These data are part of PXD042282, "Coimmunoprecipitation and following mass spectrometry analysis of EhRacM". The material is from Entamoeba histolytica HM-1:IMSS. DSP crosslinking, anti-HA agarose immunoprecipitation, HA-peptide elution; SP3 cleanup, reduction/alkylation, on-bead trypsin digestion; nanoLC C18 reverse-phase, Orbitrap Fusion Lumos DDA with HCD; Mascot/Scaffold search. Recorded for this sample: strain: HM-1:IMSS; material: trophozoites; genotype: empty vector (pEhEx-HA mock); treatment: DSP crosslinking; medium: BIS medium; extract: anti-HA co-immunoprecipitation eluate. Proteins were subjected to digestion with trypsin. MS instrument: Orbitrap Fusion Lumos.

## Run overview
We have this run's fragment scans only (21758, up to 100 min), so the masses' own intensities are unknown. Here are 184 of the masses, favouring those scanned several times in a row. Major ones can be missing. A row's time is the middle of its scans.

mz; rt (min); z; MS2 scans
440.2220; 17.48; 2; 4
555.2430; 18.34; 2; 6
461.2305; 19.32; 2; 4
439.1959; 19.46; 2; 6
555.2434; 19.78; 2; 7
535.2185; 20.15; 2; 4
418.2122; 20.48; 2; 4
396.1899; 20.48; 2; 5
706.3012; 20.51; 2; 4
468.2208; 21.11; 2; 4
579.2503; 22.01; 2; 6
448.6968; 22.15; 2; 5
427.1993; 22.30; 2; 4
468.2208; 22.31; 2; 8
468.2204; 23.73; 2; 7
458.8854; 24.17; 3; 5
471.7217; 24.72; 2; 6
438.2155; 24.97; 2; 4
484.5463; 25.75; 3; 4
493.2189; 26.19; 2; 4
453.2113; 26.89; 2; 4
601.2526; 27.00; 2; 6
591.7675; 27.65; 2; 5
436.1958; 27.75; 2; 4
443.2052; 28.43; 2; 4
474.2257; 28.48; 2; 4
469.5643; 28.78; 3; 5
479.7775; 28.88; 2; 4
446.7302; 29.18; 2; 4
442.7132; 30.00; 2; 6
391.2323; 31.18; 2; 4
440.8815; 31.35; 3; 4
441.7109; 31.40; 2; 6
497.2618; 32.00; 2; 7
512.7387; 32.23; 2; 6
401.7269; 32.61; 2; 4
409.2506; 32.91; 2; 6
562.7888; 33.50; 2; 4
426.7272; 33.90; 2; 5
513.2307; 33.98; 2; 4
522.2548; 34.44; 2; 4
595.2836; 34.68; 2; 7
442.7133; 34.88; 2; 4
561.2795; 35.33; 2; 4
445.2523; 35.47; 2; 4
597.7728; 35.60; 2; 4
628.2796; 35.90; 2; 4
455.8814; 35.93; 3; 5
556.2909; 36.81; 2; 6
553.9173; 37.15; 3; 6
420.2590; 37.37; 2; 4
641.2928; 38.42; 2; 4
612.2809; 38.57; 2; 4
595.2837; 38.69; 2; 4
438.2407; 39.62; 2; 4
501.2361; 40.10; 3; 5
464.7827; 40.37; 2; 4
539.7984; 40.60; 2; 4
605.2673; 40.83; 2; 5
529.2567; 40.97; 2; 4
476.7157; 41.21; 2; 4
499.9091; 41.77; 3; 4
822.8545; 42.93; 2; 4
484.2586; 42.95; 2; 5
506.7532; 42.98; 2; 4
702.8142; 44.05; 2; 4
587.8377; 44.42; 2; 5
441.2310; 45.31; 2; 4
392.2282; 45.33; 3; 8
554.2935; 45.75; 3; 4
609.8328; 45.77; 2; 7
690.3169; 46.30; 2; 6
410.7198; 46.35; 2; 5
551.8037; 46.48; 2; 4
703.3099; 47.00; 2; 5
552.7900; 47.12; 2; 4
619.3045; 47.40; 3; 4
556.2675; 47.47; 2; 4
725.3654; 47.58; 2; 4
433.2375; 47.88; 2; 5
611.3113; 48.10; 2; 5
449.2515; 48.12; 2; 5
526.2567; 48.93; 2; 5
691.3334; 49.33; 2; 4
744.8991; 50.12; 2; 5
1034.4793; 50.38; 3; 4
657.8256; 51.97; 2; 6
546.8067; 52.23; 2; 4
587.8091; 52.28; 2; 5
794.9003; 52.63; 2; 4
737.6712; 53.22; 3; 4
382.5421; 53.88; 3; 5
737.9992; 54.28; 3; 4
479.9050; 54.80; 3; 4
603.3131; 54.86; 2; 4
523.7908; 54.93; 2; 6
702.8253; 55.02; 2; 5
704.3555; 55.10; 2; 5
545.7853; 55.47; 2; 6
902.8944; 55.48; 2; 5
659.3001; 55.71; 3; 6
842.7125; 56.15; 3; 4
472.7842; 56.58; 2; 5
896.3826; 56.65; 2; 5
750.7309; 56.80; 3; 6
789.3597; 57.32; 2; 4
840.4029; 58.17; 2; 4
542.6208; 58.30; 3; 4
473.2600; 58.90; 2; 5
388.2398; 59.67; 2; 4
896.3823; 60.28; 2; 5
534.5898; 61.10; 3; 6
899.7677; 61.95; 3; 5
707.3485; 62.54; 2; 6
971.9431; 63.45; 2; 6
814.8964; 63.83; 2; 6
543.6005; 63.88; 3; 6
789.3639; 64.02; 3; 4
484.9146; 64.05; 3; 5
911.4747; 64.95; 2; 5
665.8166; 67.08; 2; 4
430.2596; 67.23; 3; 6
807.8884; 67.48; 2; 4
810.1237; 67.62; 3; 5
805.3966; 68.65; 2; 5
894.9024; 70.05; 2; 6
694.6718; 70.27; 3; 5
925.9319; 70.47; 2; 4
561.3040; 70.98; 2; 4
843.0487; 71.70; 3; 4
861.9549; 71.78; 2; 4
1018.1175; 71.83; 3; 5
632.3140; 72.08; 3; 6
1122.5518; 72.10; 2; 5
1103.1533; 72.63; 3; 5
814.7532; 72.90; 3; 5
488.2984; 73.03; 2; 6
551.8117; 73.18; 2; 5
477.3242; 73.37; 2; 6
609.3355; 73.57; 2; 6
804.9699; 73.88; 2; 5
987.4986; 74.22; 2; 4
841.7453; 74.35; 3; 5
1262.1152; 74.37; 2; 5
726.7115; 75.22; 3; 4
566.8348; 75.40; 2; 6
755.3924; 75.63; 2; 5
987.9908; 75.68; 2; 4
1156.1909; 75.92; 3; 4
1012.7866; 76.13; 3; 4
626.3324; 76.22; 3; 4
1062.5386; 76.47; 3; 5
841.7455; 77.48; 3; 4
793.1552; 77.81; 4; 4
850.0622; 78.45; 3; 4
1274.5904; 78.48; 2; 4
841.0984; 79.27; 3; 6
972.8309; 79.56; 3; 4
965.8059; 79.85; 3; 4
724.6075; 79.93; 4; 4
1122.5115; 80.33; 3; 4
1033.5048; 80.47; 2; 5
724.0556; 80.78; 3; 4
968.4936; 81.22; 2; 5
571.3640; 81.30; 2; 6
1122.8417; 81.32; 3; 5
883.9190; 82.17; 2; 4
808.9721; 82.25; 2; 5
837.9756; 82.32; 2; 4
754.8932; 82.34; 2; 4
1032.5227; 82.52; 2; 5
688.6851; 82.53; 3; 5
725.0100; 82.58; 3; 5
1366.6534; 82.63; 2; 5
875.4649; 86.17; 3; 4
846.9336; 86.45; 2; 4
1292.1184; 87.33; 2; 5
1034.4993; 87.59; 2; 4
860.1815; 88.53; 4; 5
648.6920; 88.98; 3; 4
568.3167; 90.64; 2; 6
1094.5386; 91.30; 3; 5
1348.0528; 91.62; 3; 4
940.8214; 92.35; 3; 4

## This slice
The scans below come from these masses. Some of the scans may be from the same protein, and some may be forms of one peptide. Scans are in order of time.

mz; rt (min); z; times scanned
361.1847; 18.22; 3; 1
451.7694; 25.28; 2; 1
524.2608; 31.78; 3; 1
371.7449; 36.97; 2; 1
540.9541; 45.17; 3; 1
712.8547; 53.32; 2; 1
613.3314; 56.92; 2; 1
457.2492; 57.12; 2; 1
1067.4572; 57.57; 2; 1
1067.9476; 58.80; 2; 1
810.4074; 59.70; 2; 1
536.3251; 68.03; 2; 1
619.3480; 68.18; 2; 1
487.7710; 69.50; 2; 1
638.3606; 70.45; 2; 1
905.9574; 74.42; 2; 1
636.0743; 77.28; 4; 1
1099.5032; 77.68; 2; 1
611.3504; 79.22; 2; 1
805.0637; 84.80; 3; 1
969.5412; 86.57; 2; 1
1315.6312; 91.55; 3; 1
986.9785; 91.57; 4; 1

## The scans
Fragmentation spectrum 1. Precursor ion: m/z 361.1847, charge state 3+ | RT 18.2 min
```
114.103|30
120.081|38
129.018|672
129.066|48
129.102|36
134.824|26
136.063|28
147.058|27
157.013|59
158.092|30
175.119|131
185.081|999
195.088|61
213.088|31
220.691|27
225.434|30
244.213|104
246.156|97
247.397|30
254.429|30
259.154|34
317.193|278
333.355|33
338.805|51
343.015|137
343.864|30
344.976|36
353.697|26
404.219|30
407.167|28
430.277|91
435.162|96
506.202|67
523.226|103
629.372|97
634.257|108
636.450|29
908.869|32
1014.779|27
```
Assignments: y1 (175.119); y2 (246.156); y3 (317.193); y4 (430.277); y6 (629.372); y1-NH3 (158.092); b4-H2O (435.162); b5-H2O (506.202); b6-H2O (634.257)
Potential peptides:
* EEGHAQIAAR (prob. 0.99)
Protein: Rubrerythrin, putative (EHI_134810, C4M030)

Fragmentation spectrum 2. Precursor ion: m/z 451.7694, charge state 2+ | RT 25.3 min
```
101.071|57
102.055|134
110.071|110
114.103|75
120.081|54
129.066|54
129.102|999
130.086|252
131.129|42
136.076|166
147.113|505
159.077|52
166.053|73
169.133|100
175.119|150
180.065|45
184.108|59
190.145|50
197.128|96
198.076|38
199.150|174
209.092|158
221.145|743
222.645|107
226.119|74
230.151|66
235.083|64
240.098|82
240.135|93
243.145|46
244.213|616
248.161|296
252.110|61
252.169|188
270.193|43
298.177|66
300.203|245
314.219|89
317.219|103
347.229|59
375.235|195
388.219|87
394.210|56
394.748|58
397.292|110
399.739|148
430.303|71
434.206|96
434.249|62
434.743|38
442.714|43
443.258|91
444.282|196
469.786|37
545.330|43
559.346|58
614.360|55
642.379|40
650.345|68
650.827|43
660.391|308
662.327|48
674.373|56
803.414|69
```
Assignments: y1 (147.113); y3 (317.219); y4 (430.303); y5 (559.346); y6 (660.391); y7++ (394.748); b2 (243.145); y1-H2O (129.102); y1-NH3 (130.086); y6-H2O (642.379); b2-NH3 (226.119); precursor-NH3++ (443.258); immonium E (102.055)
Potential peptides:
* NKTEIGLK (prob. 0.99)
Protein: Adenylate kinase (AK, O96907)

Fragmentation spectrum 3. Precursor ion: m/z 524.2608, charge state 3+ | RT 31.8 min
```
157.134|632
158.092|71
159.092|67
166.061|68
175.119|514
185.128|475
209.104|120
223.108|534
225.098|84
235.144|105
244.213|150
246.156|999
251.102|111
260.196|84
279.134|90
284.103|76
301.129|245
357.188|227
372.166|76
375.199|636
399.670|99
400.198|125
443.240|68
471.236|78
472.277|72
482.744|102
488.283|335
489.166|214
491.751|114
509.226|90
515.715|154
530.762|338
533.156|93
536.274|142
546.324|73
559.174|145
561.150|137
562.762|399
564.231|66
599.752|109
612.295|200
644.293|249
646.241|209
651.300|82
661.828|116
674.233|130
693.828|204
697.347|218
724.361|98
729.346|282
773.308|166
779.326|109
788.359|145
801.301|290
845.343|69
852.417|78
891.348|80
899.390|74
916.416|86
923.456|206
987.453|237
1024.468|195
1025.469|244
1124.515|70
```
Assignments: y2 (260.196); y4 (536.274); y5 (651.300); y6 (788.359); y7 (916.416); y8 (987.453); y9 (1124.515); y9++ (562.762); y10++ (644.293); y11++ (693.828); y12++ (729.346); b2 (185.128); y4-CH4SO (472.277); y6-CH4SO (724.361); y7-CH4SO (852.417); y7-NH3 (899.390); y8-CH4SO (923.456); y9-CH4SO++ (530.762); y10-CH4SO++ (612.295); y11-CH4SO++ (661.828); y12-CH4SO++ (697.347); a2 (157.134); internal YHA (372.166); internal VYH (400.198); internal AVYH (471.236)
Potential peptides:
* LAVYHAQHDEM(+15.99)IK (prob. 0.99)
Protein: Adenylate kinase (AK, O96907)

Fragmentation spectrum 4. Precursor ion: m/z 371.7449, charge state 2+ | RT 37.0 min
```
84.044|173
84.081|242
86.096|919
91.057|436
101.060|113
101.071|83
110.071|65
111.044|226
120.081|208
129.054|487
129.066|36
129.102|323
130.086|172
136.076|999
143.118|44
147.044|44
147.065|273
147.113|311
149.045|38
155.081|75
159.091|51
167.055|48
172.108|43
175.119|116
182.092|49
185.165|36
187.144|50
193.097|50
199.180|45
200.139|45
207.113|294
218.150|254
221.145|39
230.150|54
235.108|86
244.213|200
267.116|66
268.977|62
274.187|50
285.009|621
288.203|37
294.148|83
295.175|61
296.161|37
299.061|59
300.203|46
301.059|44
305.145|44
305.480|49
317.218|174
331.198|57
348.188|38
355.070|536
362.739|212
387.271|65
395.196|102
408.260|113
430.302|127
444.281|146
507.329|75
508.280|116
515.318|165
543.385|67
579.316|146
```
Assignments: y1 (147.113); y2 (218.150); y3 (317.218); y4 (430.302); y5 (543.385); y1-H2O (129.102); y1-NH3 (130.086); y2-H2O (200.139); b2-H2O (182.092); b3-H2O (295.175); b3-NH3 (296.161); b4-H2O (408.260); b5-H2O (507.329); a1 (101.071); a2 (172.108); precursor-H2O++ (362.739); immonium Q-NH3 (84.044); immonium K-NH3 (84.081); immonium L/I (86.096)
Potential peptides:
* QALLVAK (prob. 0.95)
Protein: Proteasome regulatory subunit, putative (EHI_005870, C4M2M2)

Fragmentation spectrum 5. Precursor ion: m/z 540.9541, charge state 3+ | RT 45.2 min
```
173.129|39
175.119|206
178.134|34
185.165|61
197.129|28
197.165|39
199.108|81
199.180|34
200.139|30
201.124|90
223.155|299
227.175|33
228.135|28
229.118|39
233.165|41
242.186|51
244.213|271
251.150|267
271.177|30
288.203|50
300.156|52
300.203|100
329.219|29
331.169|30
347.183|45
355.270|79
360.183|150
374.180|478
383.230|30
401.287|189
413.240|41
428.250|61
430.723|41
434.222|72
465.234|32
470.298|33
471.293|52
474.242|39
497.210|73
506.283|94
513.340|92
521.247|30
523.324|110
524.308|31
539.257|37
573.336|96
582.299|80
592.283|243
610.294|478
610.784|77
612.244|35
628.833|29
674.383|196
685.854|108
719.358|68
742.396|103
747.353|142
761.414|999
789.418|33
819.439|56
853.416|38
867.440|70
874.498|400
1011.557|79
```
Assignments: y1 (175.119); y2 (288.203); y3 (401.287); y5 (573.336); y6 (674.383); y7 (761.414); y8 (874.498); y9 (1011.557); y9++ (506.283); y12++ (628.833); y13++ (685.854); y14++ (742.396); b2 (251.150); b5 (539.257); b6 (610.294); b7 (747.353); b7++ (374.180); b8++ (430.723); b9++ (474.242); b12++ (610.784); y2-NH3 (271.177); b3-H2O (347.183); b5-H2O (521.247); b6-H2O (592.283); b9-H2O++ (465.234); a2 (223.155); a6 (582.299); a7 (719.358); internal IS-CO (173.129); internal LL-CO (199.180); internal LN-CO (200.139); internal IS (201.124); internal LL (227.175); internal LN (228.135); internal DL (229.118)
Potential peptides:
* HLNSSAHISTGDLLR (prob. 0.99)
Protein: Adenylate kinase (AK, O96907)

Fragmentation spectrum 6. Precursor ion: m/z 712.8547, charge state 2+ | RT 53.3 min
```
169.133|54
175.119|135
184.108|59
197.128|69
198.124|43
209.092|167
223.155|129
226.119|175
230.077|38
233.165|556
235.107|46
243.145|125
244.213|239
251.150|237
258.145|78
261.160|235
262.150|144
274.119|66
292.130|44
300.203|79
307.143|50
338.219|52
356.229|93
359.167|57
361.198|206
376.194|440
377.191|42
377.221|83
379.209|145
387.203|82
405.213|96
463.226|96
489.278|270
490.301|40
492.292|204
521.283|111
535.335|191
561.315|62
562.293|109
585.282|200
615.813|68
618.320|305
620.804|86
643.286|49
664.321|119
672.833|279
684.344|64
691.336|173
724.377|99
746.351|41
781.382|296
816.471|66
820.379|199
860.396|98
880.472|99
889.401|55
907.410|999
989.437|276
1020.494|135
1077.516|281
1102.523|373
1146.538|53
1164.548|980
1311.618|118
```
Assignments: y1 (175.119); y2 (262.150); y4 (463.226); y5 (562.293); y6 (691.336); y7 (820.379); y8 (907.410); y9 (1020.494); y10 (1077.516); y11 (1164.548); y12 (1311.618); b2 (261.160); b4 (405.213); y8-H2O (889.401); b2-H2O (243.145); b4-H2O (387.203); b11-NH3 (1146.538); a2 (233.165); internal FS (235.107); internal SGI (258.145); internal FSG-H2O (274.119); internal FSG (292.130)
Potential peptides:
* IFSGISEEVNSSR (prob. 0.99)
Protein: Uncharacterized protein (EHI_143640, C4M810)

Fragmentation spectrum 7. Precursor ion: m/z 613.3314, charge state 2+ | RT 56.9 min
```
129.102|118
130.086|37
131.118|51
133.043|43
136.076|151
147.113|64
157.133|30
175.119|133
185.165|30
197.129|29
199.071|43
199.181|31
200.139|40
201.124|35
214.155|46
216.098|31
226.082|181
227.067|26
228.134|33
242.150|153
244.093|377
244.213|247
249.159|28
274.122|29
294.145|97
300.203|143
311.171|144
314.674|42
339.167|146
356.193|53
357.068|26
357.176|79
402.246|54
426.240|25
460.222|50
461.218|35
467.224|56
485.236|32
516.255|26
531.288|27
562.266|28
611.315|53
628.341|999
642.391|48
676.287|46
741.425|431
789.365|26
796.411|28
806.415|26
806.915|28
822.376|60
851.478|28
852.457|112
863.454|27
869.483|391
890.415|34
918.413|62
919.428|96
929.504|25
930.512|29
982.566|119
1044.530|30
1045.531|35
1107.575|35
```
Assignments: y1 (175.119); y3 (402.246); y4 (531.288); y5 (628.341); y5++ (314.674); y6 (741.425); y7 (869.483); y8 (982.566); b2 (244.093); b3 (357.176); b4 (485.236); y5-NH3 (611.315); y7-H2O (851.478); y7-NH3 (852.457); y7-H2O++ (426.240); b2-H2O (226.082); b2-NH3 (227.067); b3-H2O (339.167); b4-H2O (467.224); a2 (216.098); internal NI-CO (200.139); internal IQ-CO (214.155); internal NI (228.134); internal IQ (242.150); internal NIQ (356.193)
Potential peptides:
* ENIQLPENLR (prob. 0.99)
Protein: Uncharacterized protein (EHI_143640, C4M810)

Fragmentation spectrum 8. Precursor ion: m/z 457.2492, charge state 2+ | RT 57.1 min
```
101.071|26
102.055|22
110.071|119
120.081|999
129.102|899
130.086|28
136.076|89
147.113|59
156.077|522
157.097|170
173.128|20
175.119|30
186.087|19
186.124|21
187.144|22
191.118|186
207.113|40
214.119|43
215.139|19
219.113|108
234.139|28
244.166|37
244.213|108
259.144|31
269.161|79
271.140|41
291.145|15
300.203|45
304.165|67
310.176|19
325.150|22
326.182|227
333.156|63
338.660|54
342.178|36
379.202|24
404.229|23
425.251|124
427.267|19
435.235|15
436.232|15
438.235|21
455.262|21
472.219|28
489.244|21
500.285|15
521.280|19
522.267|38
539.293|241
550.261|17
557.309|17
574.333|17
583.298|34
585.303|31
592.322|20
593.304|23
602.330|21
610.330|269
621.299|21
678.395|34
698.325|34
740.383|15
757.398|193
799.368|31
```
Assignments: y1 (156.077); y2 (269.161); y3 (326.182); y4 (425.251); y5 (539.293); y6 (610.330); y7 (757.398); y7++ (379.202); b2 (157.097); b3 (304.165); b5 (489.244); y5-NH3 (522.267); y6-NH3 (593.304); b5-NH3 (472.219); a2 (129.102); internal AN (186.087); internal NV-CO (186.124); internal FA-CO (191.118); internal NV (214.119); internal FA (219.113); internal NVG (271.140); internal FAN (333.156); internal ANVG (342.178); immonium H (110.071); immonium F (120.081)
Potential peptides:
* GVFANVGLH (prob. 0.99)
Protein: Adenylate kinase (AK, O96907)

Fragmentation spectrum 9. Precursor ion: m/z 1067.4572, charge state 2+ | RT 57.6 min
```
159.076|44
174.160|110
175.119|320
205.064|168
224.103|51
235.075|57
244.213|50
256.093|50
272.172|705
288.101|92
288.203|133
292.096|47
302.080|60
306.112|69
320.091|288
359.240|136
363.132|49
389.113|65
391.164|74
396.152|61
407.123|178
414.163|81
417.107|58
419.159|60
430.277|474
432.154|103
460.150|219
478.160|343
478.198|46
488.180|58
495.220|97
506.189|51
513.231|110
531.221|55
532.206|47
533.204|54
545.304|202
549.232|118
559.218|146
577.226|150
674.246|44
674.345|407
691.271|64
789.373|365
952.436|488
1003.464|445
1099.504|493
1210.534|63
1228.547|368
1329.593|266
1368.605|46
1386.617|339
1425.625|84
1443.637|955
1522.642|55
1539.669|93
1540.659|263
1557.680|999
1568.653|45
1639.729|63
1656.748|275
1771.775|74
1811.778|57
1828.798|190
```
Assignments: y1 (175.119); y2 (288.203); y3 (359.240); y4 (430.277); y5 (545.304); y6 (674.345); y7 (789.373); y8 (952.436); y9 (1099.504); y10 (1228.547); y11 (1329.593); y12 (1386.617); y13 (1443.637); y14 (1557.680); y15 (1656.748); y16 (1771.775); y17 (1828.798); b2 (159.076); b3 (306.112); b4 (363.132); b5 (478.160); b6 (577.226); b7 (691.271); y10-H2O (1210.534); y12-H2O (1368.605); y13-H2O (1425.625); y14-H2O (1539.669); y14-NH3 (1540.659); y15-NH3 (1639.729); y17-NH3 (1811.778); b3-H2O (288.101); b5-CH4SO (414.163); b5-H2O (460.150); b6-CH4SO (513.231); b6-H2O (559.218); b7-NH3 (674.246); a6 (549.232); internal M(+15.99)G (205.064); internal SM(+15.99) (235.075); internal SM(+15.99)G (292.096); internal M(+15.99)GD (320.091); internal SM(+15.99)GD (407.123); internal M(+15.99)GDV (419.159)
Potential peptides:
* ASM(+15.99)GDVNGGTEFYDEDAALR (prob. 0.99)
Protein: Proteasome regulatory subunit, putative (EHI_005870, C4M2M2)

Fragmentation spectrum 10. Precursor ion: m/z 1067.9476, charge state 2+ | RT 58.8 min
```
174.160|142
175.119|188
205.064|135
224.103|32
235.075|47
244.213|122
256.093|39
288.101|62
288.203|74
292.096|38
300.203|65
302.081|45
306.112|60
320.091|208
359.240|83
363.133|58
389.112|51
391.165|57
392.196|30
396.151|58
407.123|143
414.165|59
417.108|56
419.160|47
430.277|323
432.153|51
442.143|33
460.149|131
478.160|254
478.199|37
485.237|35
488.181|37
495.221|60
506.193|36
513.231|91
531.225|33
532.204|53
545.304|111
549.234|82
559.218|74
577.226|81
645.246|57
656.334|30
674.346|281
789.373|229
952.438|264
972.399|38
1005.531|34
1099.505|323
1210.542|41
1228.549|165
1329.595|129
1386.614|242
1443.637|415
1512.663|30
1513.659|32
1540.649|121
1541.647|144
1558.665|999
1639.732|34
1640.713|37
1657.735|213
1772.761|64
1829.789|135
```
Against scan 9, the neutral mass is about 0.98 Da heavier. The peaks in common include scan 9's y6, y7, y8, y9, y10, y11, y12 and y13. Shifted by that mass: that scan's y14 to 1558.665, y15 to 1657.735, y16 to 1772.761, y17 to 1829.789.
Assignments: y1 (175.119); y2 (288.203); y3 (359.240); y4 (430.277); y5 (545.304); y6 (674.346); y7 (789.373); y8 (952.438); y9 (1099.505); y10 (1228.549); y11 (1329.595); y12 (1386.614); y13 (1443.637); y14 (1558.665); y15 (1657.735); y16 (1772.761); y17 (1829.789); b3 (306.112); b4 (363.133); b5 (478.160); b6 (577.226); y6-H2O (656.334); y10-H2O (1210.542); y14-H2O (1540.649); y14-NH3 (1541.647); y15-H2O (1639.732); y15-NH3 (1640.713); b3-H2O (288.101); b5-CH4SO (414.165); b5-H2O (460.149); b6-CH4SO (513.231); b6-H2O (559.218); a6 (549.234); internal M(+15.99)G (205.064); internal SM(+15.99) (235.075); internal SM(+15.99)G (292.096); internal M(+15.99)GD (320.091); internal SM(+15.99)GD (407.123); internal M(+15.99)GDV (419.160)
Potential peptides:
* ASM(+15.99)GDVN(+0.98)GGTEFYDEDAALR (prob. 0.99)
Protein: Proteasome regulatory subunit, putative (EHI_005870, C4M2M2)

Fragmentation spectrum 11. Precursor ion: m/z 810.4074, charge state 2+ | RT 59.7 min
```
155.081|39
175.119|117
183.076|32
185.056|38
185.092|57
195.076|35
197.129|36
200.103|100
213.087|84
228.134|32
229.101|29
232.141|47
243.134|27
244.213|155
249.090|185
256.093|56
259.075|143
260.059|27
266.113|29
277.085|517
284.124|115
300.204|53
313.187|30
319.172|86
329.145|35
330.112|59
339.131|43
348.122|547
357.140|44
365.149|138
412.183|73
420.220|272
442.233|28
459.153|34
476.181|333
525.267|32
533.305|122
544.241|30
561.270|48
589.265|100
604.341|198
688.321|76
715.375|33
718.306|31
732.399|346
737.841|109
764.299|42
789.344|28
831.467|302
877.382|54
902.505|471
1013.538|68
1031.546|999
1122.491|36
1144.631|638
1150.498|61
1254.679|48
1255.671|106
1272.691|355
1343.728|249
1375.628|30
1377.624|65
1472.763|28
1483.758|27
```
Assignments: y1 (175.119); y2 (232.141); y3 (319.172); y4 (420.220); y5 (533.305); y6 (604.341); y7 (732.399); y8 (831.467); y9 (902.505); y10 (1031.546); y11 (1144.631); y12 (1272.691); y13 (1343.728); y14 (1472.763); b2 (277.085); b3 (348.122); b4 (476.181); b5 (589.265); b6 (718.306); b7 (789.344); y7-NH3 (715.375); y10-H2O (1013.538); y12-H2O (1254.679); y12-NH3 (1255.671); b2-CH4SO (213.087); b2-H2O (259.075); b3-CH4SO (284.124); b3-H2O (330.112); b4-CH4SO (412.183); b4-NH3 (459.153); b5-CH4SO (525.267); a2 (249.090); a5 (561.270); internal AQ (200.103); internal VQ (228.134); internal IE (243.134); internal AQI (313.187); internal EAQ (329.145); internal EAQI (442.233)
Potential peptides:
* M(+15.99)EAQIEAVQAITSGR (prob. 0.99)
Protein: Proteasome regulatory subunit, putative (EHI_005870, C4M2M2)

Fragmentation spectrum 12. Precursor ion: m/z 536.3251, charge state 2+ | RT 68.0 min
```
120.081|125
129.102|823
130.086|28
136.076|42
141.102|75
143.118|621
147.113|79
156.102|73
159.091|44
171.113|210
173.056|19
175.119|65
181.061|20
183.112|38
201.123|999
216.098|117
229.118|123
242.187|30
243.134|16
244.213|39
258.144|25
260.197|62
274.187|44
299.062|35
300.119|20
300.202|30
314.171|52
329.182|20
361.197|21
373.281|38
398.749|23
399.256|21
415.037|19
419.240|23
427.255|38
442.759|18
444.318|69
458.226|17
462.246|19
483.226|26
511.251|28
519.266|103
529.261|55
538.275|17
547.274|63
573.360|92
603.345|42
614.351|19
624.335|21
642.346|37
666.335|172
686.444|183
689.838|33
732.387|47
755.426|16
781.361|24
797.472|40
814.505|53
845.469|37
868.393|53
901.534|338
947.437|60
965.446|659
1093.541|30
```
Assignments: y1 (147.113); y2 (260.197); y3 (373.281); y4 (444.318); y5 (573.360); y6 (686.444); y7 (814.505); y8 (901.534); b2 (171.113); b3 (258.144); y1-H2O (129.102); y1-NH3 (130.086); y2-H2O (242.187); y7-NH3 (797.472); y7-H2O++ (398.749); y8-NH3++ (442.759); a2 (143.118); internal LEA (314.171); internal SQL (329.182); internal LEAL (427.255); internal SQLE (458.226)
Potential peptides:
* AVSQLEALLK (prob. 0.99)
Protein: Adenylate kinase (AK, O96907)
Likely interfering peptide: DIDGLKPSDFGTWR [z=3] - y1 (175.119); b2 (229.118); y2 (361.197); y3 (462.246); y4 (519.266); b6 (642.346); y5 (666.335); y6 (781.361); y7 (868.393); y8 (965.446); y9 (1093.541)

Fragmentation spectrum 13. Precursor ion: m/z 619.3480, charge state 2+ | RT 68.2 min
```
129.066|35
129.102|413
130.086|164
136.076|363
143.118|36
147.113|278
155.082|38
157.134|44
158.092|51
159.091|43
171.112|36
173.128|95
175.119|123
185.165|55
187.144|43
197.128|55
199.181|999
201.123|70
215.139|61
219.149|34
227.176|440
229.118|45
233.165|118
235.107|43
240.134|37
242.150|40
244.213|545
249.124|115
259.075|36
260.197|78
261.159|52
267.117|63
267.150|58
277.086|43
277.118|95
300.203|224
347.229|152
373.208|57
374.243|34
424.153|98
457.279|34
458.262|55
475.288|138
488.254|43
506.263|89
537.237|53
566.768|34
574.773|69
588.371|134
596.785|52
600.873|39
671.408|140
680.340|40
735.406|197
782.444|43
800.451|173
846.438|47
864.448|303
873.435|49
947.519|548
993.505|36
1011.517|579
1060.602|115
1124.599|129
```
Assignments: y1 (147.113); y2 (260.197); y3 (347.229); y4 (475.288); y5 (588.371); y6 (735.406); y7 (864.448); y8 (1011.517); y8++ (506.263); y9 (1124.599); b2 (227.176); b3 (374.243); y1-H2O (129.102); y1-NH3 (130.086); y4-H2O (457.279); y4-NH3 (458.262); y6-CH4SO (671.408); y7-CH4SO (800.451); y7-H2O (846.438); y8-CH4SO (947.519); y8-H2O (993.505); y9-CH4SO (1060.602); a2 (199.181); internal SL-CO (173.128); internal SL (201.123); internal LF-CO (233.165); internal IQ (242.150); internal FE-CO (249.124); internal EM(+15.99)-H2O (259.075); internal LF (261.159); internal EM(+15.99) (277.086); internal FE (277.118); internal FEM(+15.99) (424.153); internal LFEM(+15.99) (537.237)
Potential peptides:
* ILFEM(+15.99)IQSLK (prob. 0.99)
Protein: Rubrerythrin, putative (EHI_134810, C4M030)

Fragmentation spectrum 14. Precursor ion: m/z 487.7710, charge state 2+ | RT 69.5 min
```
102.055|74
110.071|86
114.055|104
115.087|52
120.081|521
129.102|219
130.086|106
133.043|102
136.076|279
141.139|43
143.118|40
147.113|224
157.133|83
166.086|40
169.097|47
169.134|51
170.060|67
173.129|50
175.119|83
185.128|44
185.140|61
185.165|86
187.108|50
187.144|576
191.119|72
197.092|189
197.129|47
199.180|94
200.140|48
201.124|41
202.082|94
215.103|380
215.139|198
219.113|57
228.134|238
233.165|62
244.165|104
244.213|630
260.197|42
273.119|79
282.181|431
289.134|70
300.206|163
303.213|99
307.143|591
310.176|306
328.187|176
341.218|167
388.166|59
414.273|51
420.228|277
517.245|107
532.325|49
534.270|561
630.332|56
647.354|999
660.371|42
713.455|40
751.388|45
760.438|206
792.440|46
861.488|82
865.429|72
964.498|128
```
Assignments: y1 (147.113); y2 (307.143); y3 (420.228); y4 (534.270); y5 (647.354); y6 (760.438); y7 (861.488); b1 (114.055); b2 (215.103); b3 (328.187); y1-H2O (129.102); y1-NH3 (130.086); y2-H2O (289.134); y4-NH3 (517.245); y5-NH3 (630.332); b2-H2O (197.092); b3-H2O (310.176); a2 (187.108); internal TL-CO (187.144); internal TL-H2O (197.129); internal IN-CO (200.140); internal TL (215.139); internal IN (228.134); internal LIN (341.218); internal NLC(+57.02) (388.166); immonium C(cam) (133.043)
Potential peptides:
* (+42.01)-ATLINLC(+57.02)K (prob. 0.99)
Protein: Rubrerythrin, putative (EHI_134810, C4M030)

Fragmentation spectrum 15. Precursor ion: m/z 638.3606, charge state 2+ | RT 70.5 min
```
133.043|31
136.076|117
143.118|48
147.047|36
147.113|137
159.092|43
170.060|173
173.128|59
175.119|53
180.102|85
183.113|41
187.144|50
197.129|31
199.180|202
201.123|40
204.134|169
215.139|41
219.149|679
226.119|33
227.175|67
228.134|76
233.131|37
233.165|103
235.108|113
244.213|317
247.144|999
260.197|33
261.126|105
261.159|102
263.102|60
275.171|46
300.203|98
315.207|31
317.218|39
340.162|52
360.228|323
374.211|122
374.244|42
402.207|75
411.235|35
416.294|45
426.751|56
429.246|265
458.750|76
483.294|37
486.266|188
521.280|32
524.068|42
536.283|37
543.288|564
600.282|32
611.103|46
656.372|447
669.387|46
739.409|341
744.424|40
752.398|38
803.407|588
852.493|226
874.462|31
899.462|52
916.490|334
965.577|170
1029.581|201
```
Assignments: y1 (147.113); y2 (204.134); y3 (275.171); y5 (429.246); y6 (486.266); y7 (543.288); y8 (656.372); y9 (803.407); y9++ (402.207); y10 (916.490); y10++ (458.750); y11 (1029.581); b2 (247.144); b3 (360.228); y9-CH4SO (739.409); y10-CH4SO (852.493); y10-NH3 (899.462); y10-CH4SO++ (426.751); y11-CH4SO (965.577); a2 (219.149); internal LI-CO (199.180); internal PGA (226.119); internal LI (227.175); internal LGG (228.134); internal IM(+15.99)-CO (233.131); internal FL-CO (233.165); internal IM(+15.99) (261.126); internal FL (261.159); internal LIM(+15.99) (374.211); internal FLI (374.244); internal FLIM(+15.99) (521.280)
Potential peptides:
* VFLIM(+15.99)LGGPGAGK (prob. 0.99)
Protein: Adenylate kinase (AK, O96907)

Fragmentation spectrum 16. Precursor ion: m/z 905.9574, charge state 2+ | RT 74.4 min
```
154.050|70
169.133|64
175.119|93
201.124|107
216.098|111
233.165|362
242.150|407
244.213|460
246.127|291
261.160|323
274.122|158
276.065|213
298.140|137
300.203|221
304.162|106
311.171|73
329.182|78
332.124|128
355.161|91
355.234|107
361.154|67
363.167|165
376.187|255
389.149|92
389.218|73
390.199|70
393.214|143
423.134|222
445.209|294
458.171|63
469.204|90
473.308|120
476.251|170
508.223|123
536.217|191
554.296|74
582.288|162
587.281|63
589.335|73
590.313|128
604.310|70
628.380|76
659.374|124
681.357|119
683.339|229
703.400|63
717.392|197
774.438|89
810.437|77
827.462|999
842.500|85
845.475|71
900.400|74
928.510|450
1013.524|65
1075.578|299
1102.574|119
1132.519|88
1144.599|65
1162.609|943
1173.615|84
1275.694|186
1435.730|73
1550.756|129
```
Assignments: y4 (473.308); y6 (659.374); y8 (827.462); y9 (928.510); y10 (1075.578); y11 (1162.609); y12 (1275.694); y13 (1435.730); y14 (1550.756); b2 (261.160); b3 (376.187); b4 (536.217); y8-NH3 (810.437); y11-H2O (1144.599); a2 (233.165); a4 (508.223); internal IS (201.124); internal C(+57.02)I-CO (246.127); internal C(+57.02)I (274.122); internal DC(+57.02) (276.065); internal PAGE (355.161); internal C(+57.02)IS (361.154); internal DC(+57.02)I (389.149); internal FDC(+57.02) (423.134); internal PAGEN (469.204); internal PAGENL (582.288)
Potential peptides:
* IFDC(+57.02)ISFTPAGENLVK (prob. 0.99)
Protein: Uncharacterized protein (EHI_143640, C4M810)
Likely interfering peptide: GIYAAGNQLHVHDLADEASNEGAIAGEAAALSLGGEK [z=4] - y4 (390.199); b5 (476.251); y6 (590.313); y7 (703.400); y8 (774.438); y9 (845.475); y12 (1102.574); y13 (1173.615)

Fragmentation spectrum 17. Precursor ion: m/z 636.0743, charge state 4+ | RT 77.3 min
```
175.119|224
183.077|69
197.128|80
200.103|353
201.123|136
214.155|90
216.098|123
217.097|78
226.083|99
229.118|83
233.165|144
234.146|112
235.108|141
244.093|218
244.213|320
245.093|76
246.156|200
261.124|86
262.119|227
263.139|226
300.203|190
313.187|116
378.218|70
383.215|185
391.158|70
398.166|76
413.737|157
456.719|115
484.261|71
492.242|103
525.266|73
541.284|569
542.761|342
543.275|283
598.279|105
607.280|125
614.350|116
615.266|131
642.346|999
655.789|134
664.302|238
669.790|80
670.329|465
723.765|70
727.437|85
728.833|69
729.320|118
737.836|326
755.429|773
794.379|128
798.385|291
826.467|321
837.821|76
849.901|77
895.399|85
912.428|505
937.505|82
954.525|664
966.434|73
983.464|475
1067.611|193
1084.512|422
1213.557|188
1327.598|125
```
Assignments: y1 (175.119); y2 (246.156); y3 (383.215); y4 (484.261); y5 (541.284); y6 (670.329); y7 (798.385); y8 (912.428); y8++ (456.719); y9 (983.464); y9++ (492.242); y10 (1084.512); y10++ (542.761); y11 (1213.557); y11++ (607.280); y12 (1327.598); y12++ (664.302); y13++ (737.836); y14++ (794.379); b5 (543.275); b6 (642.346); b7 (755.429); b7++ (378.218); b8 (826.467); b8++ (413.737); b9 (954.525); b10 (1067.611); y8-NH3 (895.399); y9-NH3 (966.434); y11-H2O++ (598.279); y12-NH3++ (655.789); y13-H2O++ (728.833); y13-NH3++ (729.320); y15-NH3++ (849.901); b5-H2O (525.266); b5-H2O++ (263.139); b9-NH3 (937.505); a6 (614.350); a7 (727.437); internal AQ (200.103); internal LD-CO (201.123); internal NE-CO (216.098); internal NE-H2O (226.083); internal LD (229.118); internal NE (244.093); internal FN (262.119); internal IAQ (313.187); internal FNE (391.158)
Potential peptides:
* KEGLDVIAQLFNETANQEGTHAR (prob. 0.99)
Protein: Rubrerythrin, putative (EHI_134810, C4M030)

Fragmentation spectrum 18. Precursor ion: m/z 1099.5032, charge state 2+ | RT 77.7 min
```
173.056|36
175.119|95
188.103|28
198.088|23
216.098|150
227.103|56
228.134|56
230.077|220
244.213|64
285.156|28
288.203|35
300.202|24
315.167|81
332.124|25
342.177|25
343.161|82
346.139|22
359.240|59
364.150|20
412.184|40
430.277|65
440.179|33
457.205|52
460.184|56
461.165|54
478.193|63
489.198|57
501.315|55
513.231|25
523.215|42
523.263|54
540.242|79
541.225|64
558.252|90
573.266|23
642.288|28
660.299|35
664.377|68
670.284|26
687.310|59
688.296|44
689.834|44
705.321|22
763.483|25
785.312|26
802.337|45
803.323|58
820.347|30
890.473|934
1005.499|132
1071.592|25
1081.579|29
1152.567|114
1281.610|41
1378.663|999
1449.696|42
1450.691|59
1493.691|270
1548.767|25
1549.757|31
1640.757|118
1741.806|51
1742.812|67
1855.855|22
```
Assignments: y1 (175.119); y2 (288.203); y3 (359.240); y4 (430.277); y5 (501.315); y6 (664.377); y8 (890.473); y9 (1005.499); y10 (1152.567); y11 (1281.610); y12 (1378.663); y12++ (689.834); y13 (1493.691); y14 (1640.757); y15 (1741.806); y16 (1855.855); b2 (173.056); b3 (230.077); b4 (343.161); b5 (457.205); b6 (558.252); b7 (705.321); b8 (820.347); b5-NH3 (440.179); b6-H2O (540.242); b6-NH3 (541.225); b7-H2O (687.310); b7-NH3 (688.296); b8-H2O (802.337); b8-NH3 (803.323); a4 (315.167); internal NT-CO (188.103); internal NT-H2O (198.088); internal NT (216.098); internal PE (227.103); internal LN (228.134); internal GLN (285.156); internal GGLN (342.177); internal TFD-H2O (346.139); internal TFD (364.150); internal NTFD (478.193); internal FDPE (489.198); y15 13C (1742.812)
Potential peptides:
* DGGLNTFDPEFDPEYAAAIR (prob. 0.99)
Protein: Proteasome regulatory subunit, putative (EHI_005870, C4M2M2)

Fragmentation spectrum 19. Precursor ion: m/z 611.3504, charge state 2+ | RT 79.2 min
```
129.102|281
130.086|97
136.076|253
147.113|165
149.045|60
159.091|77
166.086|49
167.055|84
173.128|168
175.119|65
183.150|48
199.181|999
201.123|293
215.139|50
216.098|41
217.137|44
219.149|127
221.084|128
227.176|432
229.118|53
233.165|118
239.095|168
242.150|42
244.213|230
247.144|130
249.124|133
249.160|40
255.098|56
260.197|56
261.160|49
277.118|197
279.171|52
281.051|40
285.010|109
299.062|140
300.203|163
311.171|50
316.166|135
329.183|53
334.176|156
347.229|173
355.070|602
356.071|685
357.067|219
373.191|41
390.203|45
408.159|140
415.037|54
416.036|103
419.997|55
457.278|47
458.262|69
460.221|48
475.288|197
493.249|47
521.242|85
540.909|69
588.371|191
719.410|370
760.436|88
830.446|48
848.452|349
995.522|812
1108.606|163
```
Compared with scan 13, this peptide measures about 16.00 Da lighter. The peaks in common include scan 13's b2, y1, y2, y3, y4 and y5. Shifted by that mass: that scan's y6 to 719.410, y7 to 848.452, y8 to 995.522, y9 to 1108.606.
Assignments: y1 (147.113); y2 (260.197); y3 (347.229); y4 (475.288); y5 (588.371); y6 (719.410); y7 (848.452); y8 (995.522); y9 (1108.606); b2 (227.176); y1-H2O (129.102); y1-NH3 (130.086); y4-H2O (457.278); y4-NH3 (458.262); y7-H2O (830.446); a2 (199.181); internal SL-CO (173.128); internal SL (201.123); internal QS (216.098); internal LF-CO (233.165); internal IQ (242.150); internal FE-CO (249.124); internal LF (261.160); internal FE (277.118); internal IQS-H2O (311.171); internal IQS (329.183); internal MIQ (373.191); internal LFE (390.203); internal FEM (408.159); internal MIQS (460.221); internal LFEM (521.242)
Potential peptides:
* ILFEMIQSLK (prob. 0.99)
Protein: Rubrerythrin, putative (EHI_134810, C4M030)

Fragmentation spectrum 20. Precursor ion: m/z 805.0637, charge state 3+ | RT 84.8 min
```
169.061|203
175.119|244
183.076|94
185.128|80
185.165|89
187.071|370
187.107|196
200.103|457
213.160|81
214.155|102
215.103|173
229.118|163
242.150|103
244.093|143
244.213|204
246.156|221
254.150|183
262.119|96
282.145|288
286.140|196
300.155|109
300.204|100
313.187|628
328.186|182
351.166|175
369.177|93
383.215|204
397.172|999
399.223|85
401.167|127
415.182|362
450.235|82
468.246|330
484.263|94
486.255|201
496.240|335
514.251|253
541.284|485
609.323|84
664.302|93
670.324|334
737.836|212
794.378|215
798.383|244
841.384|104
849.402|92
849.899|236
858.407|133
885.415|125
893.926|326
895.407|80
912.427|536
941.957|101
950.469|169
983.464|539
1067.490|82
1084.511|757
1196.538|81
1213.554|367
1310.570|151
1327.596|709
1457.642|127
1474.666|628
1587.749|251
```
Against scan 17, the neutral mass is about 128.10 Da lighter. The peaks in common include scan 17's y8, y9, y10, y11, y12, y12++, y13++ and y14++. Moved by the same mass: scan 17's b5 to 415.182 (b4 here), b6 to 514.251 (b5 here).
Assignments: y1 (175.119); y2 (246.156); y3 (383.215); y4 (484.263); y5 (541.284); y6 (670.324); y7 (798.383); y8 (912.427); y9 (983.464); y10 (1084.511); y11 (1213.554); y12 (1327.596); y12++ (664.302); y13 (1474.666); y13++ (737.836); y14 (1587.749); y14++ (794.378); y15++ (858.407); y16++ (893.926); y17++ (950.469); b2 (187.071); b3 (300.155); b4 (415.182); b5 (514.251); y8-NH3 (895.407); y10-NH3 (1067.490); y11-NH3 (1196.538); y12-NH3 (1310.570); y13-NH3 (1457.642); y15-H2O++ (849.402); y15-NH3++ (849.899); y16-NH3++ (885.415); y17-NH3++ (941.957); b2-H2O (169.061); b3-H2O (282.145); b4-H2O (397.172); b5-H2O (496.240); b6-H2O (609.323); a5 (486.255); internal IA (185.128); internal VI-CO (185.165); internal DV-CO (187.107); internal AQ (200.103); internal VI (213.160); internal QL-CO (214.155); internal DV (215.103); internal LD (229.118); internal QL (242.150); internal NE (244.093); internal FN (262.119); internal GLD (286.140); internal IAQ (313.187); internal LDV (328.186); internal DVIA (399.223)
Potential peptides:
* EGLDVIAQLFNETANQEGTHAR (prob. 0.99)
Protein: Rubrerythrin, putative (EHI_134810, C4M030)

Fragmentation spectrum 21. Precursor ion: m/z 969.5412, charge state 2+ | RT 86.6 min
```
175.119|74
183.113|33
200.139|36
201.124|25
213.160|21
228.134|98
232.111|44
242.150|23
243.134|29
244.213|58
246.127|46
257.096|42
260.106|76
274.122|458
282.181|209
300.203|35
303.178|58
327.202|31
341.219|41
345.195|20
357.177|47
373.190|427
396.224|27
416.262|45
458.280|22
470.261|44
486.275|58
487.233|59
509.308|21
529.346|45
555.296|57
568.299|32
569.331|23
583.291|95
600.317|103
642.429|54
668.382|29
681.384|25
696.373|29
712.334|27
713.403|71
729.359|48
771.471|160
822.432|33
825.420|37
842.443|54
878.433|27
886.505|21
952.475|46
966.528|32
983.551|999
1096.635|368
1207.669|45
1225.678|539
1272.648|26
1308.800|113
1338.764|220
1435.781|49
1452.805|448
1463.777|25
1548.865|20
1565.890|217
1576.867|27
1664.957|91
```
Assignments: y1 (175.119); y2 (303.178); y3 (416.262); y4 (529.346); y5 (642.429); y6 (771.471); y7 (886.505); y8 (983.551); y9 (1096.635); y10 (1225.678); y11 (1338.764); y12 (1452.805); y13 (1565.890); y14 (1664.957); b2 (274.122); b3 (373.190); b4 (486.275); b5 (600.317); b6 (713.403); b7 (842.443); y8-NH3 (966.528); y10-H2O (1207.669); y12-NH3 (1435.781); y13-NH3 (1548.865); b5-NH3 (583.291); b6-NH3 (696.373); b7-NH3 (825.420); a2 (246.127); a3 (345.195); a4 (458.280); internal IN-CO (200.139); internal VI (213.160); internal IN (228.134); internal C(+57.02)V-CO (232.111); internal IQ (242.150); internal LE (243.134); internal C(+57.02)V (260.106); internal VIN (327.202); internal INL (341.219); internal NLE (357.177); internal INLE (470.261); internal C(+57.02)VIN (487.233); internal PDEIL (568.299); internal PDEILI (681.384)
Potential peptides:
* IC(+57.02)VINLEIPDEILIQR (prob. 0.99)
Protein: Adenylate kinase (AK, O96907)

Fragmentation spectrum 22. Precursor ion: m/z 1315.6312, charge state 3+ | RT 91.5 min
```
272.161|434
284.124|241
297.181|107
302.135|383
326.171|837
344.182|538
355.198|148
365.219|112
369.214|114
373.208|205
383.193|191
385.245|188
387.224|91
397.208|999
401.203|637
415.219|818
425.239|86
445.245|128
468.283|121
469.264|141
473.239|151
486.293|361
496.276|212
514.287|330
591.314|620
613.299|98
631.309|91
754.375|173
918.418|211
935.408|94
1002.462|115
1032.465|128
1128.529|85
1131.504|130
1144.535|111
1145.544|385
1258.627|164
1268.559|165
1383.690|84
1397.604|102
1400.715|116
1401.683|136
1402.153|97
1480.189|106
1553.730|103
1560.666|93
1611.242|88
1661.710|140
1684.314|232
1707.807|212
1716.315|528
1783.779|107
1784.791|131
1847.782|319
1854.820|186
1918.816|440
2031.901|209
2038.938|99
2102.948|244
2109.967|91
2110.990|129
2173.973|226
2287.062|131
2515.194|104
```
Assignments: y3 (365.219); y5 (591.314); y6 (754.375); y8 (1002.462); y9 (1131.504); y10 (1268.559); y11 (1397.604); y12 (1560.666); y13 (1661.710); y15 (1847.782); y16 (1918.816); y17 (2031.901); y18 (2102.948); y19 (2173.973); y20 (2287.062); y27++ (1480.189); y28++ (1553.730); y29++ (1611.242); y31++ (1716.315); b3 (344.182); b4 (415.219); b5 (514.287); y15-CH4SO (1783.779); y16-CH4SO (1854.820); y18-CH4SO (2038.938); y19-CH4SO (2109.967); y31-CH4SO++ (1684.314); b3-H2O (326.171); b4-H2O (397.208); b5-H2O (496.276); a4 (387.224); a5 (486.293); internal TAV (272.161); internal ETA-H2O (284.124); internal ETA (302.135); internal TAVP (369.214); internal ETAV (401.203); internal VPID (425.239); internal PIDF (473.239); internal PIDFGT (631.309); y15-CH4SO 13C (1784.791)
Potential peptides:
* IETAVPIDFGTTADNLLAAIAGETYEHETM(+15.99)YPEFAK (prob. 0.99)
Protein: Rubrerythrin, putative (EHI_134810, C4M030)

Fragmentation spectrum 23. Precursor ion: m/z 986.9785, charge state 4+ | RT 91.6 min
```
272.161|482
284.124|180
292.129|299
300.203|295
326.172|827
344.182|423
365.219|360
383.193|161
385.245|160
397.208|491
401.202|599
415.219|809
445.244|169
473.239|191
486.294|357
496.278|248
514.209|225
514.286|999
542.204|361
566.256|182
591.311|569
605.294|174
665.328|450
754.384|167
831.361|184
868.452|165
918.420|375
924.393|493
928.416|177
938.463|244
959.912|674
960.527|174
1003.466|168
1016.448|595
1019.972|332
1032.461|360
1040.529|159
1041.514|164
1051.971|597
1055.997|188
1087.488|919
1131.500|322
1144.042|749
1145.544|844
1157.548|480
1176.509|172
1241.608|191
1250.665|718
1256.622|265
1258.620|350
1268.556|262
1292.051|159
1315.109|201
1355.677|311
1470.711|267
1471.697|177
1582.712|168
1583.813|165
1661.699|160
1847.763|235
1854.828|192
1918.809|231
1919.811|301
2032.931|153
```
The same neutral mass as scan 22, in a different charge state and at about the same time. Shared peaks include that scan's y3, y5, y6, y9, y10, y13, y15 and y16.
Assignments: y3 (365.219); y5 (591.311); y6 (754.384); y9 (1131.500); y9++ (566.256); y10 (1268.556); y13 (1661.699); y13++ (831.361); y15 (1847.763); y15++ (924.393); y16 (1918.809); y16++ (959.912); y17++ (1016.448); y18++ (1051.971); y19++ (1087.488); y20++ (1144.042); y23++ (1315.109); b3 (344.182); b4 (415.219); b5 (514.286); y8-CH4SO (938.463); y18-CH4SO++ (1019.972); b3-H2O (326.172); b4-H2O (397.208); b5-H2O (496.278); a5 (486.294); internal TAV (272.161); internal ETAV (401.202); internal PIDF (473.239); y16 13C (1919.811)
Potential peptides:
* IETAVPIDFGTTADNLLAAIAGETYEHETM(+15.99)YPEFAK (prob. 0.90)
Protein: Rubrerythrin, putative (EHI_134810, C4M030)

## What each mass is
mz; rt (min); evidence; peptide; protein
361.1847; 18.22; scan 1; EEGHAQIAAR; Rubrerythrin, putative (C4M030)
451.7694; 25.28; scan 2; NKTEIGLK; AK
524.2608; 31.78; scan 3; LAVYHAQHDEM(+15.99)IK; AK
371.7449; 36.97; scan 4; QALLVAK; Proteasome regulatory subunit, putative (C4M2M2)
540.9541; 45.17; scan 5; HLNSSAHISTGDLLR; AK
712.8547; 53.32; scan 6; IFSGISEEVNSSR; Uncharacterized protein (C4M810)
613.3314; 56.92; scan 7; ENIQLPENLR; Uncharacterized protein (C4M810)
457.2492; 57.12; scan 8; GVFANVGLH; AK
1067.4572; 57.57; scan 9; ASM(+15.99)GDVNGGTEFYDEDAALR; Proteasome regulatory subunit, putative (C4M2M2)
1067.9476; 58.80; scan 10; ASM(+15.99)GDVN(+0.98)GGTEFYDEDAALR; Proteasome regulatory subunit, putative (C4M2M2)
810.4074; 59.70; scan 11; M(+15.99)EAQIEAVQAITSGR; Proteasome regulatory subunit, putative (C4M2M2)
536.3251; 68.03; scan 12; AVSQLEALLK; AK
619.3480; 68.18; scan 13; ILFEM(+15.99)IQSLK; Rubrerythrin, putative (C4M030)
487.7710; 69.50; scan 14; (+42.01)-ATLINLC(+57.02)K; Rubrerythrin, putative (C4M030)
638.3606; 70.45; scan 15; VFLIM(+15.99)LGGPGAGK; AK
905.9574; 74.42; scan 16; IFDC(+57.02)ISFTPAGENLVK; Uncharacterized protein (C4M810)
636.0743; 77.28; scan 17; KEGLDVIAQLFNETANQEGTHAR; Rubrerythrin, putative (C4M030)
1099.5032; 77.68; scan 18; DGGLNTFDPEFDPEYAAAIR; Proteasome regulatory subunit, putative (C4M2M2)
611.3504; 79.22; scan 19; ILFEMIQSLK; Rubrerythrin, putative (C4M030)
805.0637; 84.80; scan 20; EGLDVIAQLFNETANQEGTHAR; Rubrerythrin, putative (C4M030)
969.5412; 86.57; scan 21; IC(+57.02)VINLEIPDEILIQR; AK
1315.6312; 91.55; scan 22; IETAVPIDFGTTADNLLAAIAGETYEHETM(+15.99)YPEFAK; Rubrerythrin, putative (C4M030)
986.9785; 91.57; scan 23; IETAVPIDFGTTADNLLAAIAGETYEHETM(+15.99)YPEFAK; Rubrerythrin, putative (C4M030)

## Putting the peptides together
- Scans 1, 13, 14, 17, 19, 20, 22 and 23: 6 peptides of Rubrerythrin, putative (EHI_134810, C4M030). These scans cover residues 2-9, 30-62, 71-106 and 110-119 of its 189 residues.
- Scans 2, 3, 5, 8, 12, 15 and 21: 7 peptides of Adenylate kinase (AK, O96907). These scans cover residues 4-16, 26-40, 45-52, 92-101, 109-124, 146-158 and 185-193 of its 193 residues.
- Scans 4, 9, 10, 11 and 18: 4 peptides of Proteasome regulatory subunit, putative (EHI_005870, C4M2M2). These scans cover residues 25-39, 88-94 and 189-228 of its 300 residues.
- Scans 6, 7 and 16: 3 peptides of Uncharacterized protein (EHI_143640, C4M810). These scans cover residues 182-204 and 232-247 of its 273 residues.